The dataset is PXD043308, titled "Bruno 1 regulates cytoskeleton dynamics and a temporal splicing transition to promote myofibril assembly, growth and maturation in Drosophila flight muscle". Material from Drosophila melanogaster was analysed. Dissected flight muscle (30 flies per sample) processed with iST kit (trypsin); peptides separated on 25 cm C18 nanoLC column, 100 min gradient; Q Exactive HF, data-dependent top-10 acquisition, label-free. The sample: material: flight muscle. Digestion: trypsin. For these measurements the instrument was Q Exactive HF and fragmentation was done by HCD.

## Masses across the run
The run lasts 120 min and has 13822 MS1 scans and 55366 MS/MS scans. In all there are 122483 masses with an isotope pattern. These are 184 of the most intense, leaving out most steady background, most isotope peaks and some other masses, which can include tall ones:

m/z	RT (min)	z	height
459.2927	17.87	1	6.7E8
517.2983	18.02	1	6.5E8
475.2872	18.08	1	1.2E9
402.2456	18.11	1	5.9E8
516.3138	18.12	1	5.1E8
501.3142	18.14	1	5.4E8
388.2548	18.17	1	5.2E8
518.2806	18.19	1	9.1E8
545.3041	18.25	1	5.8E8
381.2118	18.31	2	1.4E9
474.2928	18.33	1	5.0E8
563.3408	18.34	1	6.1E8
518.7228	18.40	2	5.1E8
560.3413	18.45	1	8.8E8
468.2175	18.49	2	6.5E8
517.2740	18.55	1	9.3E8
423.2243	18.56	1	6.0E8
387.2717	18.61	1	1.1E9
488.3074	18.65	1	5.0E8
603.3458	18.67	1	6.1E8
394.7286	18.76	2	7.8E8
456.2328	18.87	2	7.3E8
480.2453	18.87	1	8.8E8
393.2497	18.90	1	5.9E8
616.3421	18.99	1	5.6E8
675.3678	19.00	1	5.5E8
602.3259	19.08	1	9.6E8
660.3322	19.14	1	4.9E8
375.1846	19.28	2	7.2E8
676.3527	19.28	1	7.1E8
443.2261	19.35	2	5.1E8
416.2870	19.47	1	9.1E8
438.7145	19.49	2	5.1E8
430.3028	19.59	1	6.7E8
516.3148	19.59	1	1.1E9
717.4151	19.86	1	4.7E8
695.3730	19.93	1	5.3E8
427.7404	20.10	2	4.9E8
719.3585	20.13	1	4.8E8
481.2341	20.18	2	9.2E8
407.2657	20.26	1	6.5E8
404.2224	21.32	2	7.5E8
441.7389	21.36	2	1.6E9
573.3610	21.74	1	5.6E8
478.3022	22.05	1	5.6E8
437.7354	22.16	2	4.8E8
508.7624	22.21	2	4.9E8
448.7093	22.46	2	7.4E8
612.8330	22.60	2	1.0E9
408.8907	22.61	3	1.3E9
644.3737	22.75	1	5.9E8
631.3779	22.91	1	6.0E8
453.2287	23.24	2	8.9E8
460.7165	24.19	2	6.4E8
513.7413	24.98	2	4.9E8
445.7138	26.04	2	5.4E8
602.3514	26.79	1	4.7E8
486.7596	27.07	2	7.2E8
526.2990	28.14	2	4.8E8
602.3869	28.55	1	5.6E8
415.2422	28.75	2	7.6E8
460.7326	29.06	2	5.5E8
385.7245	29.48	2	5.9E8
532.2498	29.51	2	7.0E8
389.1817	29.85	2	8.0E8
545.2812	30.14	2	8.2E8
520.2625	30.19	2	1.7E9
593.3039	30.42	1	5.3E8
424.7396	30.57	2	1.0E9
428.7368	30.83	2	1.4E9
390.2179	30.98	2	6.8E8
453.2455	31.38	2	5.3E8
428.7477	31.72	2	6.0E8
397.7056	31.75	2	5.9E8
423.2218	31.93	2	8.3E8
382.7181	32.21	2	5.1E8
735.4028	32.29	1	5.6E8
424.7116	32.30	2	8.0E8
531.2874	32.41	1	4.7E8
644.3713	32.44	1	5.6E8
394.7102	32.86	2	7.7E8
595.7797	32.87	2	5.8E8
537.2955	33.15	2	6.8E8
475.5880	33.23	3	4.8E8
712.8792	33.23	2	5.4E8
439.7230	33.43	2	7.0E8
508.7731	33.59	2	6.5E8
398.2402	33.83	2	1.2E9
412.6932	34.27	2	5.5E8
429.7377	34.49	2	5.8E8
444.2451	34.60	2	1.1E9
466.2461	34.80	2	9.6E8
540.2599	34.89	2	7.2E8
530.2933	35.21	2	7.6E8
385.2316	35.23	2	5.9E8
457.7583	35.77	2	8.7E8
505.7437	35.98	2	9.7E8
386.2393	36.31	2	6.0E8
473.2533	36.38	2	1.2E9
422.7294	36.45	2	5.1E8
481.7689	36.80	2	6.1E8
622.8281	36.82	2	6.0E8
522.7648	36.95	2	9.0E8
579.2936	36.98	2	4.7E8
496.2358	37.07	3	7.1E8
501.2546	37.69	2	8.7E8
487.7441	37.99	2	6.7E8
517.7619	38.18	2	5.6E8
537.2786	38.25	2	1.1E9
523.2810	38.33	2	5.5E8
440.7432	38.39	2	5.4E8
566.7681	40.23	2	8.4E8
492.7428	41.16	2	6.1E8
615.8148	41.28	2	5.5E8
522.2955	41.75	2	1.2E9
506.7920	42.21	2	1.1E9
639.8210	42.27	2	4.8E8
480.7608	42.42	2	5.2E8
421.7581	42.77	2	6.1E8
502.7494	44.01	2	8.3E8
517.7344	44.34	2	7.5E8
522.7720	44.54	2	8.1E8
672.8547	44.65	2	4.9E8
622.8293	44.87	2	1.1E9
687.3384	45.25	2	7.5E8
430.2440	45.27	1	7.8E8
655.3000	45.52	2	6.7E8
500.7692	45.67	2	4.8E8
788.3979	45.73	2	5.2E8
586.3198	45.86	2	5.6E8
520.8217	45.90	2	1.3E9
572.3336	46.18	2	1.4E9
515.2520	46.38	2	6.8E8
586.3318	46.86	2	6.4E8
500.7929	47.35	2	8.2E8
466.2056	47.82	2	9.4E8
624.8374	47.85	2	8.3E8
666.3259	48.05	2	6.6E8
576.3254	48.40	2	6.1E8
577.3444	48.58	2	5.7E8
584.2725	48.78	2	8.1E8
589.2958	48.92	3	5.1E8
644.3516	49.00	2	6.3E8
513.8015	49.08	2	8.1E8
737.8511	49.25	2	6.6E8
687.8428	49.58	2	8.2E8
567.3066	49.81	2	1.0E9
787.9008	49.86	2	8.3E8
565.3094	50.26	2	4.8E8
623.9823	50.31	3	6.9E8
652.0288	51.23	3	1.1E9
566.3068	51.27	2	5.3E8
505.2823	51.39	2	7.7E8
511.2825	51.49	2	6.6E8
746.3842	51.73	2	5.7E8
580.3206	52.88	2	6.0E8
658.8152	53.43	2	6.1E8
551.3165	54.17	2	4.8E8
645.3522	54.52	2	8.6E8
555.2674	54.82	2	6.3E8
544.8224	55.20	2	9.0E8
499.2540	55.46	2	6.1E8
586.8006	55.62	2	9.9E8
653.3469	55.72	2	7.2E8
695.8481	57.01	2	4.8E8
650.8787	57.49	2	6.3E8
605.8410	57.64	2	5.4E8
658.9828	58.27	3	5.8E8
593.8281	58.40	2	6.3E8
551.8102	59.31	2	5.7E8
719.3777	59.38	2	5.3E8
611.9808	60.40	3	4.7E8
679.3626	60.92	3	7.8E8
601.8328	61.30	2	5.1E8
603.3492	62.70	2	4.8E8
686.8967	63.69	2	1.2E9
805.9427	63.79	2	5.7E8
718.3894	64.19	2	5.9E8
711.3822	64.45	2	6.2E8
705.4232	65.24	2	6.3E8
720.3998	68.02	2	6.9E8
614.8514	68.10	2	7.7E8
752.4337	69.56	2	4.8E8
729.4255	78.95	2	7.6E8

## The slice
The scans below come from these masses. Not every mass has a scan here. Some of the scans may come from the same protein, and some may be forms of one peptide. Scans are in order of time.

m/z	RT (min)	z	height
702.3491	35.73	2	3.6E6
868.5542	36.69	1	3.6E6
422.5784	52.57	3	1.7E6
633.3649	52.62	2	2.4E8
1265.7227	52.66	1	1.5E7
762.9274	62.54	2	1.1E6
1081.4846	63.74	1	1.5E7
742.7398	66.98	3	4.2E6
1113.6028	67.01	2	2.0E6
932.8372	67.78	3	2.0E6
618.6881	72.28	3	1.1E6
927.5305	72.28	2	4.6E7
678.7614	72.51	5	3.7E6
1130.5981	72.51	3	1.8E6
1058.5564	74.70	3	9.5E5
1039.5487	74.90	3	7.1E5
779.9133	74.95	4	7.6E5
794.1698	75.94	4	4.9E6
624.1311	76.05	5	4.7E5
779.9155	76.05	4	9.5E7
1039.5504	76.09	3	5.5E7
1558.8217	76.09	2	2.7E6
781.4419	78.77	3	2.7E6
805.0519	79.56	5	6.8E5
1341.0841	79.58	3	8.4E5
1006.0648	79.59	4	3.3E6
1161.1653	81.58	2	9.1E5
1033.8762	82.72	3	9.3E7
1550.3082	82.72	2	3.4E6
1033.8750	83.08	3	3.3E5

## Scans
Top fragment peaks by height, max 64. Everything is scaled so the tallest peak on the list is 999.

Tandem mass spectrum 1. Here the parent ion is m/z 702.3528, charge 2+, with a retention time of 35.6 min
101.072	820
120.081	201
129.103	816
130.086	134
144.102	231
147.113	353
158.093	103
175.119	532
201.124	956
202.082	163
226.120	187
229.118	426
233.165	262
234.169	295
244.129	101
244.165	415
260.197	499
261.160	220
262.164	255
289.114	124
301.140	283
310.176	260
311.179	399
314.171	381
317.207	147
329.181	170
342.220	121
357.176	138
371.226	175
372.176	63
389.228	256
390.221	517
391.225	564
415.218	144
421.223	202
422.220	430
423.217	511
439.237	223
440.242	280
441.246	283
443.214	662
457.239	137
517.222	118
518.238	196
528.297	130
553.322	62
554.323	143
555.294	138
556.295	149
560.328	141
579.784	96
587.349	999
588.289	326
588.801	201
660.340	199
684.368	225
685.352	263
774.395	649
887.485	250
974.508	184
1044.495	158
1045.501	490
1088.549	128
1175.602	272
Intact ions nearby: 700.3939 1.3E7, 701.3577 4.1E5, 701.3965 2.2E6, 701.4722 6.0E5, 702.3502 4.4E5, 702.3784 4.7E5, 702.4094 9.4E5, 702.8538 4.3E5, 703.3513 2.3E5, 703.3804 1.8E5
Proposed peptides:
- DISNSIAK(+57.02)NC(+57.02)PK, 75%
Identified fragments: 147.113 y1, 244.165 y2, 518.238 y4, 774.395 y6, 887.485 y7, 974.508 y8, 1088.549 y9, 1175.602 y10, 588.289 y10++, 229.118 b2, 517.222 b5, 129.103 y1-H2O, 130.086 y1-NH3, 579.784 y10-NH3++, 201.124 a2, 289.114 internal SNS

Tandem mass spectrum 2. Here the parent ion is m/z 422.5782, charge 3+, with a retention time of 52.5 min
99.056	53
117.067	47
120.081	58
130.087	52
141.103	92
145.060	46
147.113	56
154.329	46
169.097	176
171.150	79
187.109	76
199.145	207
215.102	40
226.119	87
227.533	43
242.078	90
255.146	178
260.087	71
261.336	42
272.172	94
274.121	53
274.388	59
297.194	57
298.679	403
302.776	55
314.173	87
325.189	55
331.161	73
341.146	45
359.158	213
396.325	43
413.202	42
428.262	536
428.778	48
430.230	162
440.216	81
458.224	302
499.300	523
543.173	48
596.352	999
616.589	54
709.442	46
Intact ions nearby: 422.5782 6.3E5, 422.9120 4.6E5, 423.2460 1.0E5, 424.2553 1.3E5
Proposed peptides:
- GSDVVVIPAGVPR, 99%
Identified fragments: 272.172 y2, 428.262 y4, 499.300 y5, 596.352 y6, 298.679 y6++, 709.442 y7, 145.060 b2, 260.087 b3, 359.158 b4, 458.224 b5, 255.146 y2-NH3, 242.078 b3-H2O, 341.146 b4-H2O, 440.216 b5-H2O, 117.067 a2, 331.161 a4, 430.230 a5, 141.103 internal PA-CO, 169.097 internal PA, 171.150 internal VV-CO, 187.109 internal DV-CO, 199.145 internal VV, 215.102 internal DV, 226.119 internal PAG, 314.173 internal DVV, 325.189 internal PAGV

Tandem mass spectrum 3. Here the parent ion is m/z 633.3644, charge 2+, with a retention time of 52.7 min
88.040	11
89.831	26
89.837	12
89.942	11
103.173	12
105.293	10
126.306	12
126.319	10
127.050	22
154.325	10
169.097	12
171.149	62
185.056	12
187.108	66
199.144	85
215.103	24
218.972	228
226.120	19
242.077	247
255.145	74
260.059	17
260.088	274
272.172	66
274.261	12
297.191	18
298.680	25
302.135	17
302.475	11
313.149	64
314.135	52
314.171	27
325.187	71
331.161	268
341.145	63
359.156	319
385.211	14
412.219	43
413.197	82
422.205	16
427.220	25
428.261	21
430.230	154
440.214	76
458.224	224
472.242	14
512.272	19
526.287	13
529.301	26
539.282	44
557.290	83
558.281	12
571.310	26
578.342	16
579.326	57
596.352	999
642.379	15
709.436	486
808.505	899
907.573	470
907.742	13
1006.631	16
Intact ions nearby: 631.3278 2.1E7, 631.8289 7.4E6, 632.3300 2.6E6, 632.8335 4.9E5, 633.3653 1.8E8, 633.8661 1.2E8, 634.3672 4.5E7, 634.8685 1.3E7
Same neutral mass as scan 2, at another charge and at about the same time. Recurring here: scan 2's b3, b4, b5, y2, y4, y6, y6++ and y7.
Proposed peptides:
- GSDVVVIPAGVPR, 99%
Identified fragments: 272.172 y2, 428.261 y4, 596.352 y6, 298.680 y6++, 709.436 y7, 808.505 y8, 907.573 y9, 260.088 b3, 359.156 b4, 458.224 b5, 557.290 b6, 255.145 y2-NH3, 579.326 y6-NH3, 127.050 b2-H2O, 242.077 b3-H2O, 341.145 b4-H2O, 440.214 b5-H2O, 539.282 b6-H2O, 331.161 a4, 430.230 a5, 529.301 a6, 169.097 internal PA, 171.149 internal VV-CO, 187.108 internal DV-CO, 199.144 internal VV, 215.103 internal DV, 226.120 internal PAG, 302.135 internal SDV, 314.171 internal DVV, 325.187 internal PAGV, 88.040 imm D

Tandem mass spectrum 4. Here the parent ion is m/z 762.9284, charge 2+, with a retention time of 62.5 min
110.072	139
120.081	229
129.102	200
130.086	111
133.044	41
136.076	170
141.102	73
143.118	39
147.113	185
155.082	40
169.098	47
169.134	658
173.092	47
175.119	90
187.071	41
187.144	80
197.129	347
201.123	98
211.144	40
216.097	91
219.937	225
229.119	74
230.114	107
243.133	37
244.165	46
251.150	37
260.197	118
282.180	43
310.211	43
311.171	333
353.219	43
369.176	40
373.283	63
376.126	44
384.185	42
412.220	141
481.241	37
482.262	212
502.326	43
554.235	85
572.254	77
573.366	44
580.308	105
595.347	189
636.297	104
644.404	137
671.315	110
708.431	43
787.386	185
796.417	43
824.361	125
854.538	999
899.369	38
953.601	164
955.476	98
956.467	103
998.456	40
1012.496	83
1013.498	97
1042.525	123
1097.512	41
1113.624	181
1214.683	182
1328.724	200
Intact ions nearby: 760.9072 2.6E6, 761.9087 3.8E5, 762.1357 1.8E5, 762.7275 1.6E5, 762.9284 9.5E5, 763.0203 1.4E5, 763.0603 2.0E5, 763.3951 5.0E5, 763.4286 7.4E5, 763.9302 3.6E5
Proposed peptides:
- PVNTC(+57.02)VPIAAEILK, 99%
Identified fragments: 147.113 y1, 260.197 y2, 373.283 y3, 502.326 y4, 573.366 y5, 644.404 y6, 854.538 y8, 953.601 y9, 1113.624 y10, 1214.683 y11, 1328.724 y12, 197.129 b2, 311.171 b3, 412.220 b4, 572.254 b5, 671.315 b6, 129.102 y1-H2O, 130.086 y1-NH3, 554.235 b5-H2O, 169.134 a2, 211.144 internal PI, 216.097 internal NT, 243.133 internal EI, 282.180 internal PIA, 310.211 internal VPI, 353.219 internal PIAA, 376.126 internal NTC(+57.02), 482.262 internal PIAAE, 595.347 internal PIAAEI, 133.044 imm C(cam)

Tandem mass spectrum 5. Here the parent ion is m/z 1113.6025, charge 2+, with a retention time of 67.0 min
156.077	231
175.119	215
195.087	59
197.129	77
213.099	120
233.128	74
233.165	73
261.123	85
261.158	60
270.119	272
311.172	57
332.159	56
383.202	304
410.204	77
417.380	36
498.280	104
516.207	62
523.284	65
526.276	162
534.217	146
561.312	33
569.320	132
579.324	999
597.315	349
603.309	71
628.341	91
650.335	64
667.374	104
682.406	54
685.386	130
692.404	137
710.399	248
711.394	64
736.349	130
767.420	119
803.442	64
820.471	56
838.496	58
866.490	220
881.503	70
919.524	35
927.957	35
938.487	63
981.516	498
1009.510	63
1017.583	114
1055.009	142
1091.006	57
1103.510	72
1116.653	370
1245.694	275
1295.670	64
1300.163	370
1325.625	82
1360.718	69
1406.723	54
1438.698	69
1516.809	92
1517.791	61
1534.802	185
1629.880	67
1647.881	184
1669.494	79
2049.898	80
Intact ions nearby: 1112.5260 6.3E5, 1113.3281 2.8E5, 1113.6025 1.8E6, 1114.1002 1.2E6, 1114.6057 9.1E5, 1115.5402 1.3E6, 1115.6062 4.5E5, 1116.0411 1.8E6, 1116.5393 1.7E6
Proposed peptides:
- AFIGHALGVDPQTVQIPVIGGH, 99%
Identified fragments: 156.077 y1, 213.099 y2, 270.119 y3, 383.202 y4, 579.324 y6, 692.404 y7, 820.471 y8, 919.524 y9, 1245.694 y12, 1360.718 y13, 1516.809 y15, 1629.880 y16, 526.276 b5, 597.315 b6, 710.399 b7, 767.420 b8, 866.490 b9, 981.516 b10, 1406.723 b14, 1534.802 b15, 1647.881 b16, 195.087 y2-H2O, 803.442 y8-NH3, 1517.791 b15-NH3, 498.280 a5, 569.320 a6, 682.406 a7, 838.496 a9, 197.129 internal PV, 233.165 internal FI-CO, 261.158 internal FI, 667.374 internal PQTVQI

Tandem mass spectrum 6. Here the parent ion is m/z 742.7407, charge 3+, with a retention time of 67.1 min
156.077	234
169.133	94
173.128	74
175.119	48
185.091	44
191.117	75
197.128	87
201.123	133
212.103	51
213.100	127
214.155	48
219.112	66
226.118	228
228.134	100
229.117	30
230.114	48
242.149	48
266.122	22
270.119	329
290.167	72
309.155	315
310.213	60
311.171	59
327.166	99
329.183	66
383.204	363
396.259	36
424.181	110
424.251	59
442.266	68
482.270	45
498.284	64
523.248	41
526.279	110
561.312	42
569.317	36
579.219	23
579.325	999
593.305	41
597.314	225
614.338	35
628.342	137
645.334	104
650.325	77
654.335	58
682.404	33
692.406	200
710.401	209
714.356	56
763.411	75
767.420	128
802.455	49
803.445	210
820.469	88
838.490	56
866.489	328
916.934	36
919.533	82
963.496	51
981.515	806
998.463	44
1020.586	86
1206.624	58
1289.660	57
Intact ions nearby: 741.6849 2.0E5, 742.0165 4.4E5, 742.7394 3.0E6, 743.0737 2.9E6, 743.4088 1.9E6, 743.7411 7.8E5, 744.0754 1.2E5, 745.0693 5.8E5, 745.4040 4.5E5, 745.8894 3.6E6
The same neutral mass as scan 5, at another charge and at about the same time. Recurring here: that scan's y1, y2, y3, y4, y6, y7, y8 and y9.
Proposed peptides:
- AFIGHALGVDPQTVQIPVIGGH, 99%
Identified fragments: 156.077 y1, 213.100 y2, 270.119 y3, 383.204 y4, 482.270 y5, 579.325 y6, 290.167 y6++, 692.406 y7, 820.469 y8, 919.533 y9, 1020.586 y10, 219.112 b2, 526.279 b5, 597.314 b6, 710.401 b7, 767.420 b8, 866.489 b9, 981.515 b10, 1206.624 b12, 654.335 b13++, 803.445 y8-NH3, 614.338 y12-H2O++, 963.496 b10-H2O, 1289.660 b13-H2O, 645.334 b13-H2O++, 191.117 a2, 498.284 a5, 569.317 a6, 682.404 a7, 838.490 a9, 169.133 internal PV-CO, 173.128 internal TV-CO, 197.128 internal PV, 201.123 internal TV, 212.103 internal QT-H2O, 214.155 internal QI-CO, 226.118 internal PQ, 228.134 internal VQ, 230.114 internal QT, 242.149 internal QI, 266.122 internal GHA, 309.155 internal PQT-H2O, 310.213 internal IPV, 311.171 internal QTV-H2O, 327.166 internal PQT, 329.183 internal QTV, 442.266 internal TVQI

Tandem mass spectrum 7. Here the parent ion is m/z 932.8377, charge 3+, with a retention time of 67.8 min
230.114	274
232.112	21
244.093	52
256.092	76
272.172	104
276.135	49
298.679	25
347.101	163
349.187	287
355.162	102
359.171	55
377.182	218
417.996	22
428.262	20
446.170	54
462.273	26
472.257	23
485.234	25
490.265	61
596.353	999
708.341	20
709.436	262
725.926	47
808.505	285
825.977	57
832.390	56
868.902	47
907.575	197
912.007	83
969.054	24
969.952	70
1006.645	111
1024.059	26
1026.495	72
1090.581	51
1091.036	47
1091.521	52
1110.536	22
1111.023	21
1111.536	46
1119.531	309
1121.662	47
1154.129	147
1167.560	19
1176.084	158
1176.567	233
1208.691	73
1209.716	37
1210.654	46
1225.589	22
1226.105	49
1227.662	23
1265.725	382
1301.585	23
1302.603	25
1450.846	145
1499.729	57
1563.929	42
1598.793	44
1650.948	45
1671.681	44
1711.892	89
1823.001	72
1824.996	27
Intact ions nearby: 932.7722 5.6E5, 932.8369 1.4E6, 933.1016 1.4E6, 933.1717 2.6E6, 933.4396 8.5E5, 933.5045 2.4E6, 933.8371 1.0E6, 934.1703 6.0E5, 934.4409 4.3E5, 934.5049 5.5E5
Compared with scan 3, this peptide measures about 1530.78 Da heavier. The peaks in common include scan 3's y2, y4, y6, y6++, y7, y8 and y9.
Proposed peptides:
- TAGFIGADQLGDSLK(+57.02)GSDVVVIPAGVPR, 90%
Identified fragments: 272.172 y2, 428.262 y4, 596.353 y6, 298.679 y6++, 709.436 y7, 808.505 y8, 907.575 y9, 1006.645 y10, 1121.662 y11, 1208.691 y12, 1265.725 y13, 1450.846 y14, 725.926 y14++, 1563.929 y15, 1650.948 y16, 825.977 y16++, 1823.001 y18, 912.007 y18++, 1154.129 y23++, 1210.654 y24++, 230.114 b3, 377.182 b4, 490.265 b5, 1024.059 y20-NH3++, 359.171 b4-H2O, 472.257 b5-H2O, 349.187 a4, 462.273 a5, 244.093 internal DQ, 276.135 internal AGF

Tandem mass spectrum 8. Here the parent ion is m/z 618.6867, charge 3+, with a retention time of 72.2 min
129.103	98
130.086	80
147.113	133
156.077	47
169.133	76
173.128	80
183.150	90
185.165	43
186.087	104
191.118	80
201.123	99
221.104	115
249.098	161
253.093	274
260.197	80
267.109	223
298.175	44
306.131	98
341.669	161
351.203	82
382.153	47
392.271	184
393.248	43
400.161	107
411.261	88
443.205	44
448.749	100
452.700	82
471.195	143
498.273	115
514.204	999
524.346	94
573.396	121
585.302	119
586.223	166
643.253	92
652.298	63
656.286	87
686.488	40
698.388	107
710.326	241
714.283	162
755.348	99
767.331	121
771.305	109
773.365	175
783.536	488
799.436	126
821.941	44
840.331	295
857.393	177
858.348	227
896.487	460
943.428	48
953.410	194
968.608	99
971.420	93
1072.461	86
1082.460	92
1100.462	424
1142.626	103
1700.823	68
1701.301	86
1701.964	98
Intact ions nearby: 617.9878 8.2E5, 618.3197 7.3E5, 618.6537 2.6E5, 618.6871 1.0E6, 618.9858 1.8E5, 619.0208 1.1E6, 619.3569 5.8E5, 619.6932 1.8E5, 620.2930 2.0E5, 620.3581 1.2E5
Proposed peptides:
- VTVC(+57.02)GAAGGIGQPLSLLLK, 90%
Identified fragments: 147.113 y1, 260.197 y2, 573.396 y5, 686.488 y6, 783.536 y7, 392.271 y7++, 968.608 y9, 201.123 b2, 773.365 b9, 129.103 y1-H2O, 130.086 y1-NH3, 755.348 b9-H2O, 173.128 a2
Probably mixed in: HDFNPVFVPTLSFGFK [z=3] - 253.093 b2, 351.203 y3, 400.161 b3, 498.273 y4, 514.204 b4, 585.302 y5, 698.388 y6, 710.326 b6, 799.436 y7, 857.393 b7, 896.487 y8, 1142.626 y10

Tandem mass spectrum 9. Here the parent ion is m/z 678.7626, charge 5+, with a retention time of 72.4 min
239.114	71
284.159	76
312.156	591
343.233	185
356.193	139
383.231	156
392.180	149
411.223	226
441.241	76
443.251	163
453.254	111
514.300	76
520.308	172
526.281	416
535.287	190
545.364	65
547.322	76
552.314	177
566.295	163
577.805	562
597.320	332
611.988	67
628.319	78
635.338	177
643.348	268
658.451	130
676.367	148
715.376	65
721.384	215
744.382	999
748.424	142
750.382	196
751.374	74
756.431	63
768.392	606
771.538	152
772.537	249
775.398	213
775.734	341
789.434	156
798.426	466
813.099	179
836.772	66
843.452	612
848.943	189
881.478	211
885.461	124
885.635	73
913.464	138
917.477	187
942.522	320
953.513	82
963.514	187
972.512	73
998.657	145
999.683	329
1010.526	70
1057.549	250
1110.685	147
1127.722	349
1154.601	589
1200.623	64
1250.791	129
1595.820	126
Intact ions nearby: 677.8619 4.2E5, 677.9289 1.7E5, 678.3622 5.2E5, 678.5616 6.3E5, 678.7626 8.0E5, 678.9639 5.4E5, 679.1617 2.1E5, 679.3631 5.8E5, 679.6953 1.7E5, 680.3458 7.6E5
Proposed peptides: unassigned

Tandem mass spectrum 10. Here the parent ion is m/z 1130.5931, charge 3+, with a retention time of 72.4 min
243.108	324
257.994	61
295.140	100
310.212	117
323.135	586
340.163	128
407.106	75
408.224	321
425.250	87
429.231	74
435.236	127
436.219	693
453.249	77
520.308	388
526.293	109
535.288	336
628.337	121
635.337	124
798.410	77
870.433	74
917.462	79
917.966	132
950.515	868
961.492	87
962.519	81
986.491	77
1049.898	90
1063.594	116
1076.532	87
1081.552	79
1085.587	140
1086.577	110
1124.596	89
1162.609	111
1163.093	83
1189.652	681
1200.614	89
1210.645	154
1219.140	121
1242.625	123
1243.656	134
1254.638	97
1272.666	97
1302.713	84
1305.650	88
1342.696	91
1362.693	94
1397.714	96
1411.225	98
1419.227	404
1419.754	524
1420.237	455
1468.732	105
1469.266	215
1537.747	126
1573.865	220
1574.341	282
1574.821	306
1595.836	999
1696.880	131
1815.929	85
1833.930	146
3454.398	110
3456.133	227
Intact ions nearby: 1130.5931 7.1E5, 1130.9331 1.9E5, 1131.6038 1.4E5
Proposed peptides:
- QNPLVTDLALYDIVHTPGVAADLSHIDTK(+58.01)SK, 30%
Identified fragments: 1086.577 y9, 1272.666 y11, 917.966 y17++, 1081.552 y20++, 1163.093 y21++, 1419.754 y26++, 1469.266 y27++, 1574.341 y29++, 1049.898 y29+++, 243.108 b2, 340.163 b3, 453.249 b4, 1254.638 y11-H2O, 1411.225 y26-NH3++, 323.135 b3-NH3, 435.236 b4-H2O, 436.219 b4-NH3, 535.288 b5-NH3, 1210.645 b11-H2O, 1200.614 b23-NH3++, 1243.656 b24-H2O++, 425.250 a4, 1124.596 precursor-H2O+++, 310.212 internal PLV, 526.293 internal PLVTD

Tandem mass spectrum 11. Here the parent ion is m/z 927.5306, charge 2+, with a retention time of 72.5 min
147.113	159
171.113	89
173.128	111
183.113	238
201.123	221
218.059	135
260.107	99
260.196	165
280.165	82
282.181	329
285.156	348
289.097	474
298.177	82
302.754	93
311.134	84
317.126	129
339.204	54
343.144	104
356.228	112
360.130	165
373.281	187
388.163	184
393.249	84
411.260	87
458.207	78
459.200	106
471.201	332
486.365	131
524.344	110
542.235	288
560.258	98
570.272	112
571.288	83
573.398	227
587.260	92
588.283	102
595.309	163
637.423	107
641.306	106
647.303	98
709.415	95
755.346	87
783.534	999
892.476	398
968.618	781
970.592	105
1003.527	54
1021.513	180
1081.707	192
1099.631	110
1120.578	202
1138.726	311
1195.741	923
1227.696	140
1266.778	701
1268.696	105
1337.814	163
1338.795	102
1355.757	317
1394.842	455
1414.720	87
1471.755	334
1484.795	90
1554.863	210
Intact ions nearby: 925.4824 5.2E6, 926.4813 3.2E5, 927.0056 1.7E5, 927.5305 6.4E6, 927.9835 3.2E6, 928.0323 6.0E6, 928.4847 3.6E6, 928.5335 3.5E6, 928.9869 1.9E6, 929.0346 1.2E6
Same neutral mass as scan 8, at another charge and at about the same time. Recurring here: that scan's b2, y1, y2, y5, y7 and y9.
Proposed peptides:
- VTVC(+57.02)GAAGGIGQPLSLLLK, 99%
Identified fragments: 147.113 y1, 260.196 y2, 373.281 y3, 486.365 y4, 573.398 y5, 783.534 y7, 968.618 y9, 1081.707 y10, 1138.726 y11, 1195.741 y12, 1266.778 y13, 1337.814 y14, 1394.842 y15, 1554.863 y16, 201.123 b2, 588.283 b6, 183.113 b2-H2O, 282.181 b3-H2O, 570.272 b6-H2O, 641.306 b7-H2O, 755.346 b9-H2O, 173.128 a2, 171.113 internal GI, 218.059 internal C(+57.02)G, 260.107 internal VC(+57.02), 280.165 internal PLS-H2O, 285.156 internal GGIG, 289.097 internal C(+57.02)GA, 298.177 internal PLS, 317.126 internal VC(+57.02)G, 339.204 internal QPL, 388.163 internal VC(+57.02)GA, 411.260 internal PLSL, 524.344 internal PLSLL

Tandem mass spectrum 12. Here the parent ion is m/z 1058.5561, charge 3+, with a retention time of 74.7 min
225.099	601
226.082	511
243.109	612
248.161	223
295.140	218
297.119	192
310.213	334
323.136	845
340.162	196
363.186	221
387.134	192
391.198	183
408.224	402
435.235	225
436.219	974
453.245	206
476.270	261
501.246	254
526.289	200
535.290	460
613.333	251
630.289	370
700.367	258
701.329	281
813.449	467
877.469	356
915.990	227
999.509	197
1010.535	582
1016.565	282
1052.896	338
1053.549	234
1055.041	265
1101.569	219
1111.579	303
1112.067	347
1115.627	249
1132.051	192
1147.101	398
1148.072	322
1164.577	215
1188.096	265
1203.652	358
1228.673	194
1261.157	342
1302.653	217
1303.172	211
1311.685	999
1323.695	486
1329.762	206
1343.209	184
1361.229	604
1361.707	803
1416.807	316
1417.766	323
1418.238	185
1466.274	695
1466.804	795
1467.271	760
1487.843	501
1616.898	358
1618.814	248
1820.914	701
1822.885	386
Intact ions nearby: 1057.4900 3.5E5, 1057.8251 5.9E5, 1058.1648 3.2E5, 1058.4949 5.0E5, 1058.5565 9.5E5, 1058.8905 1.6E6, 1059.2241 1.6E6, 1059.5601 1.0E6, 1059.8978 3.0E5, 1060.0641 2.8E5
Proposed peptides:
- QNPLVTDLALYDIVH(+57.02)TPGVAADLSHIDTK, 70%
Identified fragments: 248.161 y2, 363.186 y3, 476.270 y4, 613.333 y5, 700.367 y6, 813.449 y7, 999.509 y9, 1323.695 y13, 1618.814 y15, 915.990 y17++, 1055.041 y19++, 1111.579 y20++, 1147.101 y21++, 1203.652 y22++, 1261.157 y23++, 1311.685 y24++, 1361.229 y25++, 1417.766 y26++, 1466.274 y27++, 243.109 b2, 340.162 b3, 453.245 b4, 1228.673 b11, 1302.653 y24-H2O++, 1303.172 y24-NH3++, 225.099 b2-H2O, 226.082 b2-NH3, 323.136 b3-NH3, 435.235 b4-H2O, 436.219 b4-NH3, 535.290 b5-NH3, 1052.896 precursor-NH3+++, 310.213 internal PLV, 526.289 internal PLVTD

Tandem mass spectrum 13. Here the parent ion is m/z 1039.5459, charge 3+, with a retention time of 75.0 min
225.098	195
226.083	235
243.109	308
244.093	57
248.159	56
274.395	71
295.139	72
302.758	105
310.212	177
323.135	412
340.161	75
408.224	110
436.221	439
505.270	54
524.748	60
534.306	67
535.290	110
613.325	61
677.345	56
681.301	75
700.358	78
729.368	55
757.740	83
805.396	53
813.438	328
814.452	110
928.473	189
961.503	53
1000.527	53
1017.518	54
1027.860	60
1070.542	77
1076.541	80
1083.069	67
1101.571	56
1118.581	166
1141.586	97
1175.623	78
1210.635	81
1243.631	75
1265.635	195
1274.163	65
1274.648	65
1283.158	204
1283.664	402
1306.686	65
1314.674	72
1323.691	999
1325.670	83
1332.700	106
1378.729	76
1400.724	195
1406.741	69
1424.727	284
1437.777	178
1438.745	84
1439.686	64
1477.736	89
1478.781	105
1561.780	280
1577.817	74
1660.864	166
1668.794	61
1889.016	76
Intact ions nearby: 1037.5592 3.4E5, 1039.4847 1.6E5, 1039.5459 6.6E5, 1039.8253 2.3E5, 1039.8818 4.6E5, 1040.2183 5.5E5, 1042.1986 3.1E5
Proposed peptides:
- QNPLVTDLALYDIVHTPGVAADLSHIDTK, 99%
Identified fragments: 248.159 y2, 613.325 y5, 700.358 y6, 813.438 y7, 928.473 y8, 1070.542 y10, 1323.691 y13, 1424.727 y14, 1561.780 y15, 1660.864 y16, 1083.069 y20++, 1118.581 y21++, 1283.158 y24++, 1332.700 y25++, 1437.777 y27++, 243.109 b2, 340.161 b3, 1306.686 y13-NH3, 1406.741 y14-H2O, 1017.518 y19-H2O++, 1274.163 y24-H2O++, 1274.648 y24-NH3++, 225.098 b2-H2O, 226.083 b2-NH3, 323.135 b3-NH3, 436.221 b4-NH3, 534.306 b5-H2O, 535.290 b5-NH3, 1210.635 b11-H2O, 1325.670 b12-H2O, 1438.745 b13-H2O, 1243.631 b24-H2O++, 310.212 internal PLV, 1283.664 y24++ M+1

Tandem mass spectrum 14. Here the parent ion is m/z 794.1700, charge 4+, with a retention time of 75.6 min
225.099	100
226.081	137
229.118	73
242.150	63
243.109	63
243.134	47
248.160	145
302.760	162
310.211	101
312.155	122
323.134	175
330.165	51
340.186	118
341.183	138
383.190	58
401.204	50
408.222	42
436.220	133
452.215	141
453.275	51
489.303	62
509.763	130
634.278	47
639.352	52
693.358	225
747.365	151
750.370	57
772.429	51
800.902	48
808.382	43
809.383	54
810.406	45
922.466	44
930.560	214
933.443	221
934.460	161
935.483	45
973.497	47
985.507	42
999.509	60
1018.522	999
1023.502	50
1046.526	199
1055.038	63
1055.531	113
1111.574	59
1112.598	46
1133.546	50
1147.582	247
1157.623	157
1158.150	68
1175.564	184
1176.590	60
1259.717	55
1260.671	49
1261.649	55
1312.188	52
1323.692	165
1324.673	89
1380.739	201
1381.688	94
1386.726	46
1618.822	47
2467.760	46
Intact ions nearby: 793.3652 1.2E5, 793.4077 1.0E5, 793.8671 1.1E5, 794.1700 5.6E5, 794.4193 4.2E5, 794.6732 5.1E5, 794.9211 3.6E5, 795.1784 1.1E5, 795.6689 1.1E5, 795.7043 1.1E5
Proposed peptides:
- QNPLVTDLALYDIVH(+57.02)TPGVAADLSHIDTK, 35%
Identified fragments: 248.160 y2, 999.509 y9, 1323.692 y13, 1618.822 y15, 973.497 y18++, 1055.038 y19++, 1111.574 y20++, 243.109 b2, 800.902 y15-H2O++, 1046.526 y19-NH3++, 225.099 b2-H2O, 226.081 b2-NH3, 323.134 b3-NH3, 436.220 b4-NH3, 750.370 b7-H2O, 935.483 b9-NH3, 242.150 internal VAA, 310.211 internal PLV, 312.155 internal TDL-H2O, 330.165 internal TDL, 401.204 internal TDLA, 1055.531 y19++ M+1

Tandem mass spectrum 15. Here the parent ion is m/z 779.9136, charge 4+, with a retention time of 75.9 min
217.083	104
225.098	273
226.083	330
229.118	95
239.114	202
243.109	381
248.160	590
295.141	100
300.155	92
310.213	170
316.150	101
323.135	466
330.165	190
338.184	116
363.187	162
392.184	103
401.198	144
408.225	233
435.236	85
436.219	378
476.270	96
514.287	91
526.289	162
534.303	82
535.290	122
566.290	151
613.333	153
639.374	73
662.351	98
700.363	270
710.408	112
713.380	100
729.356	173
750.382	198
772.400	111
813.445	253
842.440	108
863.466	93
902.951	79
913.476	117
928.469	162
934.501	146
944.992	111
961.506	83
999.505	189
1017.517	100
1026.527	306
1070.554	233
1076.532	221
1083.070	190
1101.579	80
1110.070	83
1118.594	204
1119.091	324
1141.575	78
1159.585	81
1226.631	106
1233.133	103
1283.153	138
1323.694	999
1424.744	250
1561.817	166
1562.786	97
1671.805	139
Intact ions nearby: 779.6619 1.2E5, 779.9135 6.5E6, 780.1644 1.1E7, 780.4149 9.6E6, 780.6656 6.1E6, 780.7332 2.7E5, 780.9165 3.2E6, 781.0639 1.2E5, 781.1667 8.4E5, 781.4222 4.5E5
The same neutral mass as scan 13, in a different charge state. Shared peaks include that scan's y7, y8, y10, y13, y14, y20++, y21++ and y24++.
Proposed peptides:
- QNPLVTDLALYDIVHTPGVAADLSHIDTK, 99%
Identified fragments: 248.160 y2, 363.187 y3, 476.270 y4, 613.333 y5, 700.363 y6, 813.445 y7, 928.469 y8, 999.505 y9, 1070.554 y10, 1226.631 y12, 1323.694 y13, 662.351 y13++, 1424.744 y14, 1561.817 y15, 944.992 y18++, 1026.527 y19++, 1083.070 y20++, 1118.594 y21++, 1283.153 y24++, 243.109 b2, 772.400 y15-H2O++, 1017.517 y19-H2O++, 1110.070 y21-NH3++, 225.098 b2-H2O, 226.083 b2-NH3, 323.135 b3-NH3, 435.236 b4-H2O, 436.219 b4-NH3, 534.303 b5-H2O, 535.290 b5-NH3, 750.382 b7-H2O, 863.466 b8-H2O, 934.501 b9-H2O, 217.083 internal TD, 229.118 internal DL, 239.114 internal HT, 300.155 internal DLA, 310.213 internal PLV, 316.150 internal VTD, 330.165 internal TDL, 338.184 internal VHT, 392.184 internal LYD, 526.289 internal PLVTD, 639.374 internal PLVTDL, 1119.091 y21++ M+1

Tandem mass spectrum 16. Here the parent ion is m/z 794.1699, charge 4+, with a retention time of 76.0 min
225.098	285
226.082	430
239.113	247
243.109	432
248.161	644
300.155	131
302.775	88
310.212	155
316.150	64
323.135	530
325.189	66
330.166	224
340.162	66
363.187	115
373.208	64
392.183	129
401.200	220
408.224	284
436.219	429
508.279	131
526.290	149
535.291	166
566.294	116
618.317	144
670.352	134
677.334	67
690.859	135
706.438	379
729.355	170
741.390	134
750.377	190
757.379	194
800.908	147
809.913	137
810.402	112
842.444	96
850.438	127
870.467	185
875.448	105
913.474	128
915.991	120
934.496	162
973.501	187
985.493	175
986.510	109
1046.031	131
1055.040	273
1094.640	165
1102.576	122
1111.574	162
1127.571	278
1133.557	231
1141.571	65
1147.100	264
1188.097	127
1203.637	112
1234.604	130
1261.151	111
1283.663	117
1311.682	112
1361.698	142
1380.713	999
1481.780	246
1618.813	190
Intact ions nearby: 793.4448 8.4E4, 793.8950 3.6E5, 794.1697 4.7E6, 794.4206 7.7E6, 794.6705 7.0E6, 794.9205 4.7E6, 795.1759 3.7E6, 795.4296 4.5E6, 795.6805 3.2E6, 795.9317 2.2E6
Against scan 15, the neutral mass is about 57.03 Da heavier. Shared peaks include that scan's b2, y2 and y3. Moved by the same mass: that scan's y5 to 670.352, y6 to 757.379, y7 to 870.467, y8 to 985.493, y10 to 1127.571.
Proposed peptides:
- QNPLVTDLALYDIVHTPGVAADLSH(+57.02)IDTK, 70%
Identified fragments: 248.161 y2, 363.187 y3, 670.352 y5, 757.379 y6, 870.467 y7, 985.493 y8, 1127.571 y10, 1283.663 y12, 1380.713 y13, 690.859 y13++, 741.390 y14++, 1618.813 y15, 809.913 y15++, 915.991 y17++, 973.501 y18++, 1055.040 y19++, 1111.574 y20++, 1147.100 y21++, 1203.637 y22++, 1261.151 y23++, 1311.682 y24++, 243.109 b2, 340.162 b3, 800.908 y15-H2O++, 850.438 y16-H2O++, 1046.031 y19-H2O++, 1102.576 y20-H2O++, 225.098 b2-H2O, 226.082 b2-NH3, 323.135 b3-NH3, 436.219 b4-NH3, 535.291 b5-NH3, 750.377 b7-H2O, 934.496 b9-H2O, 239.113 internal HT, 300.155 internal DLA, 310.212 internal PLV, 316.150 internal VTD, 325.189 internal NPL, 330.166 internal TDL, 392.183 internal LYD, 401.200 internal TDLA, 526.290 internal PLVTD

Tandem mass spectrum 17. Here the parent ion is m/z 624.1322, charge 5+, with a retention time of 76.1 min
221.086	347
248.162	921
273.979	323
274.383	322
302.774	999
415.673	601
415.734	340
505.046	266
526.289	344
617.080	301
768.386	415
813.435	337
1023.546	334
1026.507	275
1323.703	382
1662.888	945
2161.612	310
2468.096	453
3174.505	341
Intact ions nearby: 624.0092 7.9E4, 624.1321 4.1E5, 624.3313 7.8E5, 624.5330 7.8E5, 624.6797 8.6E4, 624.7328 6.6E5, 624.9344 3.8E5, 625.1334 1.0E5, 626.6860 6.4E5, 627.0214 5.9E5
Same neutral mass as scan 15, at another charge and at about the same time. Recurring here: scan 15's y2, y7, y13 and y19++.
Proposed peptides:
- QNPLVTDLALYDIVHTPGVAADLSHIDTK, 60%
Identified fragments: 248.162 y2, 813.435 y7, 1323.703 y13, 1026.507 y19++, 768.386 b7, 526.289 internal PLVTD

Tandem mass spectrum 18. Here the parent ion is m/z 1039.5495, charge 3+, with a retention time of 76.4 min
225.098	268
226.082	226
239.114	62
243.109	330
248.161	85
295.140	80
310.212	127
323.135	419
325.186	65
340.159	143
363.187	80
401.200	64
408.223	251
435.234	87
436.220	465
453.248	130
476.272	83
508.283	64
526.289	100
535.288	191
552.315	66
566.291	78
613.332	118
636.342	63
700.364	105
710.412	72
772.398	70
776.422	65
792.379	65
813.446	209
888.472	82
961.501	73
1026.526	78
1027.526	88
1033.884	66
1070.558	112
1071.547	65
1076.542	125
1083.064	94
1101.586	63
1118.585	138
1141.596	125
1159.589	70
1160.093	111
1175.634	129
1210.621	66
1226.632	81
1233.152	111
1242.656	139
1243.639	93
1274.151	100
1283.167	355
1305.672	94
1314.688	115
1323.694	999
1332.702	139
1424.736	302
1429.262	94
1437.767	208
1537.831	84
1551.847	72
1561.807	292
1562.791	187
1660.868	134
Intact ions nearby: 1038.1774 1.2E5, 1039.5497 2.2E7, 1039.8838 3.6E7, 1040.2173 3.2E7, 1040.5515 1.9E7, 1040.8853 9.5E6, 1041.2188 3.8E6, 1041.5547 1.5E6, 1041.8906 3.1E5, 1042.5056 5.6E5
The same neutral mass as scan 15, in a different charge state and at about the same time. Shared peaks include that scan's y12, y13, y14, y15, y19++, y20++, y21++ and y24++.
Proposed peptides:
- QNPLVTDLALYDIVHTPGVAADLSHIDTK, 99%
Identified fragments: 248.161 y2, 363.187 y3, 476.272 y4, 613.332 y5, 700.364 y6, 813.446 y7, 1070.558 y10, 1226.632 y12, 1323.694 y13, 1424.736 y14, 1561.807 y15, 1660.868 y16, 1026.526 y19++, 1083.064 y20++, 1118.585 y21++, 1283.167 y24++, 1332.702 y25++, 1437.767 y27++, 243.109 b2, 340.159 b3, 453.248 b4, 552.315 b5, 1305.672 y13-H2O, 772.398 y15-H2O++, 1274.151 y24-H2O++, 1429.262 y27-NH3++, 225.098 b2-H2O, 226.082 b2-NH3, 323.135 b3-NH3, 435.234 b4-H2O, 436.220 b4-NH3, 535.288 b5-NH3, 636.342 b6-NH3, 1537.831 b14-H2O, 888.472 b16-H2O++, 239.114 internal HT, 310.212 internal PLV, 325.186 internal NPL, 401.200 internal TDLA, 526.289 internal PLVTD

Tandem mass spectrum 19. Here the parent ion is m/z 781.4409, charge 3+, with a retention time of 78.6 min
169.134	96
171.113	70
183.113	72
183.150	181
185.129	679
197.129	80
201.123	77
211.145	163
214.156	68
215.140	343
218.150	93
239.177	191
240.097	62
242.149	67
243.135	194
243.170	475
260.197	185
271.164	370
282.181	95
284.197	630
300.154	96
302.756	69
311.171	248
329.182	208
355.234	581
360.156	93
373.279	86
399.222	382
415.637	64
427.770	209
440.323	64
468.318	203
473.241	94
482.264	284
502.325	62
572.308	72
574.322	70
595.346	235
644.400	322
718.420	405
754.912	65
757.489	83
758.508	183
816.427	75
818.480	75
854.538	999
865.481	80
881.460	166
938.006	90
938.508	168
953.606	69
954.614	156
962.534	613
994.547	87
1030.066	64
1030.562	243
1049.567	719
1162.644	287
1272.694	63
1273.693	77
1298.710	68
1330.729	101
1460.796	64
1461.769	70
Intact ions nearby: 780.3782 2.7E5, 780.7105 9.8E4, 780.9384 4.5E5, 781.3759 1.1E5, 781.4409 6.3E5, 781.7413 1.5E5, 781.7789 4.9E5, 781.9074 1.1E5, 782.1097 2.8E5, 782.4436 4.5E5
Proposed peptides: none found

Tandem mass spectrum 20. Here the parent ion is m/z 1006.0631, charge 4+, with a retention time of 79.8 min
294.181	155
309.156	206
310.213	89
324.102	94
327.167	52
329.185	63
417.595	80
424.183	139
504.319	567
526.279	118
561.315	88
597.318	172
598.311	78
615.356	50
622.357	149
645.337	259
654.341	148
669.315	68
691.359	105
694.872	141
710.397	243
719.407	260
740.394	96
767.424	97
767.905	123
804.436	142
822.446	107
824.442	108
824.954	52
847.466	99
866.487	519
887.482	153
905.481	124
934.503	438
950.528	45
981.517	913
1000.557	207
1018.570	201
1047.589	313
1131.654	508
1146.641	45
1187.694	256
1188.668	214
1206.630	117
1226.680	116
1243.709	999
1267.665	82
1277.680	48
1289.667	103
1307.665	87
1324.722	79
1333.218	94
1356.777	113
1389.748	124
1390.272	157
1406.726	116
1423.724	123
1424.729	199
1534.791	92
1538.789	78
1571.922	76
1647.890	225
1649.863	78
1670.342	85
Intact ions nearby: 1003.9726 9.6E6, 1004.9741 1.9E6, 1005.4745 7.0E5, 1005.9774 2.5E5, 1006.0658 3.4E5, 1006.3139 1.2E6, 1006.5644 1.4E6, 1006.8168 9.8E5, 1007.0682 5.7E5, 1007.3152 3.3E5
Compared with scan 6, the neutral mass is about 1795.02 Da heavier. Recurring here: that scan's b5, b6, b7, b8, b9, b10, b12 and b13++. Shifted by that mass, divided by the ion's charge: scan 6's y6++ to 1187.694 (y23++ here).
Proposed peptides:
- AFIGHALGVDPQTVQIPVIGGHSGVTILPVLSQSQPLFK, 99%
Identified fragments: 294.181 y2, 504.319 y4, 719.407 y6, 847.466 y7, 934.503 y8, 1047.589 y9, 1146.641 y10, 1243.709 y11, 622.357 y11++, 1356.777 y12, 1187.694 y23++, 526.279 b5, 597.318 b6, 710.397 b7, 767.424 b8, 866.487 b9, 981.517 b10, 1206.630 b12, 1307.665 b13, 654.341 b13++, 1406.726 b14, 1534.791 b15, 767.905 b15++, 1647.890 b16, 824.442 b16++, 1333.218 b27++, 1389.748 b28++, 615.356 y5-NH3, 1226.680 y11-NH3, 1289.667 b13-H2O, 645.337 b13-H2O++, 694.872 b14-H2O++, 1267.665 b26-H2O++, 1324.722 b27-NH3++, 309.156 internal PQT-H2O, 310.213 internal IPV, 327.167 internal PQT, 561.315 internal PVIGGH

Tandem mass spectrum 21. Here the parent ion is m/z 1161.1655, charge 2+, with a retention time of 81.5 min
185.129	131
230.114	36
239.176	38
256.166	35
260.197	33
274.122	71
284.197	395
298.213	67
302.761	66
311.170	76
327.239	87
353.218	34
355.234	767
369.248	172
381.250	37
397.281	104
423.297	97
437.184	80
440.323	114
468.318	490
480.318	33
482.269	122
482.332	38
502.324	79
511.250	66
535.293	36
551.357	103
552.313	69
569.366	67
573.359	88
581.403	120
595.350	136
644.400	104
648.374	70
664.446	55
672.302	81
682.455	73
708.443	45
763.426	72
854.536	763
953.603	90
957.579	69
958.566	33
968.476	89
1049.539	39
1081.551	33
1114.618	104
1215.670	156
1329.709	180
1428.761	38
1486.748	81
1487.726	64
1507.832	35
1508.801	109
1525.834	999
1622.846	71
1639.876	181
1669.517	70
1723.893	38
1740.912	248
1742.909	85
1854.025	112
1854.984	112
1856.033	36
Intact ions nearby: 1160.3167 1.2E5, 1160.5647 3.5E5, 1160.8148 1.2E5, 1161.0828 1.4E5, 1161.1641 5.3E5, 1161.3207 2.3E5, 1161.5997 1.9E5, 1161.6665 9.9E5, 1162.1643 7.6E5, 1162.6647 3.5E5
Proposed peptides: unassigned

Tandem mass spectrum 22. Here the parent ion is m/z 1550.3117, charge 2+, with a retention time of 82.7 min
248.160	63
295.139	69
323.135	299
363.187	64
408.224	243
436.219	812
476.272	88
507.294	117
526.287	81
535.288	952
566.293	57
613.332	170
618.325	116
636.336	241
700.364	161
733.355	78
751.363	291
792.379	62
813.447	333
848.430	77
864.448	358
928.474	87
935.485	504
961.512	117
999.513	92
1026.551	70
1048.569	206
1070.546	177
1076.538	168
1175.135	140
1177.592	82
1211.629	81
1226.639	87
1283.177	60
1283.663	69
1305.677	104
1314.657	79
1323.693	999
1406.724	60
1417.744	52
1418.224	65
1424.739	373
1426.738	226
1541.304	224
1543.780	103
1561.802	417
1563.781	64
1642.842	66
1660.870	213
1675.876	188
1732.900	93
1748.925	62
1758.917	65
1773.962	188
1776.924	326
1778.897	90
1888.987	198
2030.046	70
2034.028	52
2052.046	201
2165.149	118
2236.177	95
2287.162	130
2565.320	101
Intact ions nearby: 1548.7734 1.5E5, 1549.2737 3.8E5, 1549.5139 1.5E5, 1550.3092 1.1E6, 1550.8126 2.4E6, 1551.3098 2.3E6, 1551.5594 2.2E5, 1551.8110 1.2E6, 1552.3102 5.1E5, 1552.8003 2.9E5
Relative to scan 13, the neutral mass is about 17.01 Da lighter. Shared peaks include that scan's y7, y8, y10, y13, y14, y15, y16 and y24++.
Proposed peptides:
- (-17.03)-QNPLVTDLALYDIVHTPGVAADLSHIDTK, 99%
Identified fragments: 248.160 y2, 363.187 y3, 476.272 y4, 613.332 y5, 700.364 y6, 813.447 y7, 928.474 y8, 999.513 y9, 1070.546 y10, 1226.639 y12, 1323.693 y13, 1424.739 y14, 1561.802 y15, 1660.870 y16, 1773.962 y17, 1888.987 y18, 2052.046 y19, 2236.177 y21, 1175.135 y22++, 2565.320 y24, 1283.177 y24++, 323.135 b3, 436.219 b4, 535.288 b5, 636.336 b6, 751.363 b7, 864.448 b8, 935.485 b9, 1048.569 b10, 1211.629 b11, 1675.876 b15, 1776.924 b16, 2030.046 b19, 2287.162 b22, 1426.738 b27++, 1305.677 y13-H2O, 1406.724 y14-H2O, 1543.780 y15-H2O, 2034.028 y19-H2O, 618.325 b6-H2O, 733.355 b7-H2O, 1758.917 b16-H2O, 1418.224 b27-NH3++, 295.139 a3, 408.224 a4, 507.294 a5, 1748.925 a16, 1541.304 precursor-H2O++, 526.287 internal PLVTD

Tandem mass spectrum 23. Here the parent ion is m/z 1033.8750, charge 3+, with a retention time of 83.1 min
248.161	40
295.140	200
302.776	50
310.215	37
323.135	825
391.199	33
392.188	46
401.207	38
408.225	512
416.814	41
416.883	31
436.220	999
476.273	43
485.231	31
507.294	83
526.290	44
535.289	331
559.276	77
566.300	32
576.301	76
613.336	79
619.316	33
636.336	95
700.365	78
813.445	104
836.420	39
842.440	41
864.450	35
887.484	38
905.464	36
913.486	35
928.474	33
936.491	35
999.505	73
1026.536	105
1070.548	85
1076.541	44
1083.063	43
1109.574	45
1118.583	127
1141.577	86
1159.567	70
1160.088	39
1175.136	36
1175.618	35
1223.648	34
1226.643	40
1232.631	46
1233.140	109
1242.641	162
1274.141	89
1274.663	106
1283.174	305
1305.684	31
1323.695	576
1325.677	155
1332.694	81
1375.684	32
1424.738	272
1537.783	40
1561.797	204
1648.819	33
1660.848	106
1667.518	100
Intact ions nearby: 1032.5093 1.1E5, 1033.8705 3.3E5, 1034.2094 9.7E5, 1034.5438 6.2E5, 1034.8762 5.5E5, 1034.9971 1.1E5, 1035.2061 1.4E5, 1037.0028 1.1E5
Same neutral mass as scan 22, at another charge and at about the same time. The peaks in common include scan 22's y10, y12, y13, y14, y15, y16, y22++ and y24++.
Proposed peptides:
- (-17.03)-QNPLVTDLALYDIVHTPGVAADLSHIDTK, 99%
Identified fragments: 248.161 y2, 476.273 y4, 613.336 y5, 700.365 y6, 813.445 y7, 928.474 y8, 999.505 y9, 1070.548 y10, 1226.643 y12, 1323.695 y13, 1424.738 y14, 1561.797 y15, 1660.848 y16, 887.484 y17++, 1026.536 y19++, 1083.063 y20++, 1118.583 y21++, 1175.136 y22++, 1232.631 y23++, 1283.174 y24++, 1332.694 y25++, 323.135 b3, 436.220 b4, 535.289 b5, 636.336 b6, 864.450 b8, 576.301 y11-H2O++, 1305.684 y13-H2O, 936.491 y18-NH3++, 1109.574 y21-H2O++, 1223.648 y23-H2O++, 1274.141 y24-H2O++, 1274.663 y24-NH3++, 619.316 b6-NH3, 295.140 a3, 408.225 a4, 507.294 a5, 310.215 internal PLV, 401.207 internal TDLA, 526.290 internal PLVTD, 1233.140 y23++ M+1

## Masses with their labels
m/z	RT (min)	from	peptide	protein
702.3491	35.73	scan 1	DISNSIAK(+57.02)NC(+57.02)PK (uncertain)	Mdh2, if the peptide is right
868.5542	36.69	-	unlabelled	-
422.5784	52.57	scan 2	GSDVVVIPAGVPR	Mdh2
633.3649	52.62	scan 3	GSDVVVIPAGVPR	Mdh2
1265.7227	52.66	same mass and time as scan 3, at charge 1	GSDVVVIPAGVPR	Mdh2
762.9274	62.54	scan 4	PVNTC(+57.02)VPIAAEILK	Mdh2
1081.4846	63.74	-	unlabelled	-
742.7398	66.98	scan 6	AFIGHALGVDPQTVQIPVIGGH	Mdh2
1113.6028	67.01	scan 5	AFIGHALGVDPQTVQIPVIGGH	Mdh2
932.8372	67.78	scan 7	TAGFIGADQLGDSLK(+57.02)GSDVVVIPAGVPR	Mdh2
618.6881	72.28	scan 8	VTVC(+57.02)GAAGGIGQPLSLLLK	Mdh2
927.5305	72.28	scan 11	VTVC(+57.02)GAAGGIGQPLSLLLK	Mdh2
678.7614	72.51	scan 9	unlabelled	-
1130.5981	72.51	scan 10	QNPLVTDLALYDIVHTPGVAADLSHIDTK(+58.01)SK (only a guess)	Mdh2, if the peptide is right
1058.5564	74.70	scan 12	QNPLVTDLALYDIVH(+57.02)TPGVAADLSHIDTK (uncertain)	Mdh2, if the peptide is right
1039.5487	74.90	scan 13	QNPLVTDLALYDIVHTPGVAADLSHIDTK	Mdh2
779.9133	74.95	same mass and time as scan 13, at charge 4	QNPLVTDLALYDIVHTPGVAADLSHIDTK	Mdh2
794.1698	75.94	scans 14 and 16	QNPLVTDLALYDIVHTPGVAADLSH(+57.02)IDTK (uncertain)	Mdh2, if the peptide is right
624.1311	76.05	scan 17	QNPLVTDLALYDIVHTPGVAADLSHIDTK (uncertain)	Mdh2, if the peptide is right
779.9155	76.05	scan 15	QNPLVTDLALYDIVHTPGVAADLSHIDTK	Mdh2
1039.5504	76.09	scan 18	QNPLVTDLALYDIVHTPGVAADLSHIDTK	Mdh2
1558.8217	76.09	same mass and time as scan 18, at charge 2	QNPLVTDLALYDIVHTPGVAADLSHIDTK	Mdh2
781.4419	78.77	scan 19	unlabelled	-
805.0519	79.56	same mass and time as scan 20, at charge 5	AFIGHALGVDPQTVQIPVIGGHSGVTILPVLSQSQPLFK	Mdh2
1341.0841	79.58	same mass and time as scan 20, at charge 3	AFIGHALGVDPQTVQIPVIGGHSGVTILPVLSQSQPLFK	Mdh2
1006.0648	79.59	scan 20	AFIGHALGVDPQTVQIPVIGGHSGVTILPVLSQSQPLFK	Mdh2
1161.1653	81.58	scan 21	unlabelled	-
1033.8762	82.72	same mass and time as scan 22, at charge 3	(-17.03)-QNPLVTDLALYDIVHTPGVAADLSHIDTK	Mdh2
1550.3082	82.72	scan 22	(-17.03)-QNPLVTDLALYDIVHTPGVAADLSHIDTK	Mdh2
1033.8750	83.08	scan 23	(-17.03)-QNPLVTDLALYDIVHTPGVAADLSHIDTK	Mdh2

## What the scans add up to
- Scans 2, 3, 4, 5, 6, 7, 8, 11, 13, 15, 18, 20, 22 and 23: 7 peptides of Malate dehydrogenase, mitochondrial (Mdh2, Q9VEB1). These scans cover residues 27-74, 77-104, 143-156 and 179-217 of its 336 residues. Scans 1, 10, 12, 14, 16 and 17 may belong here too.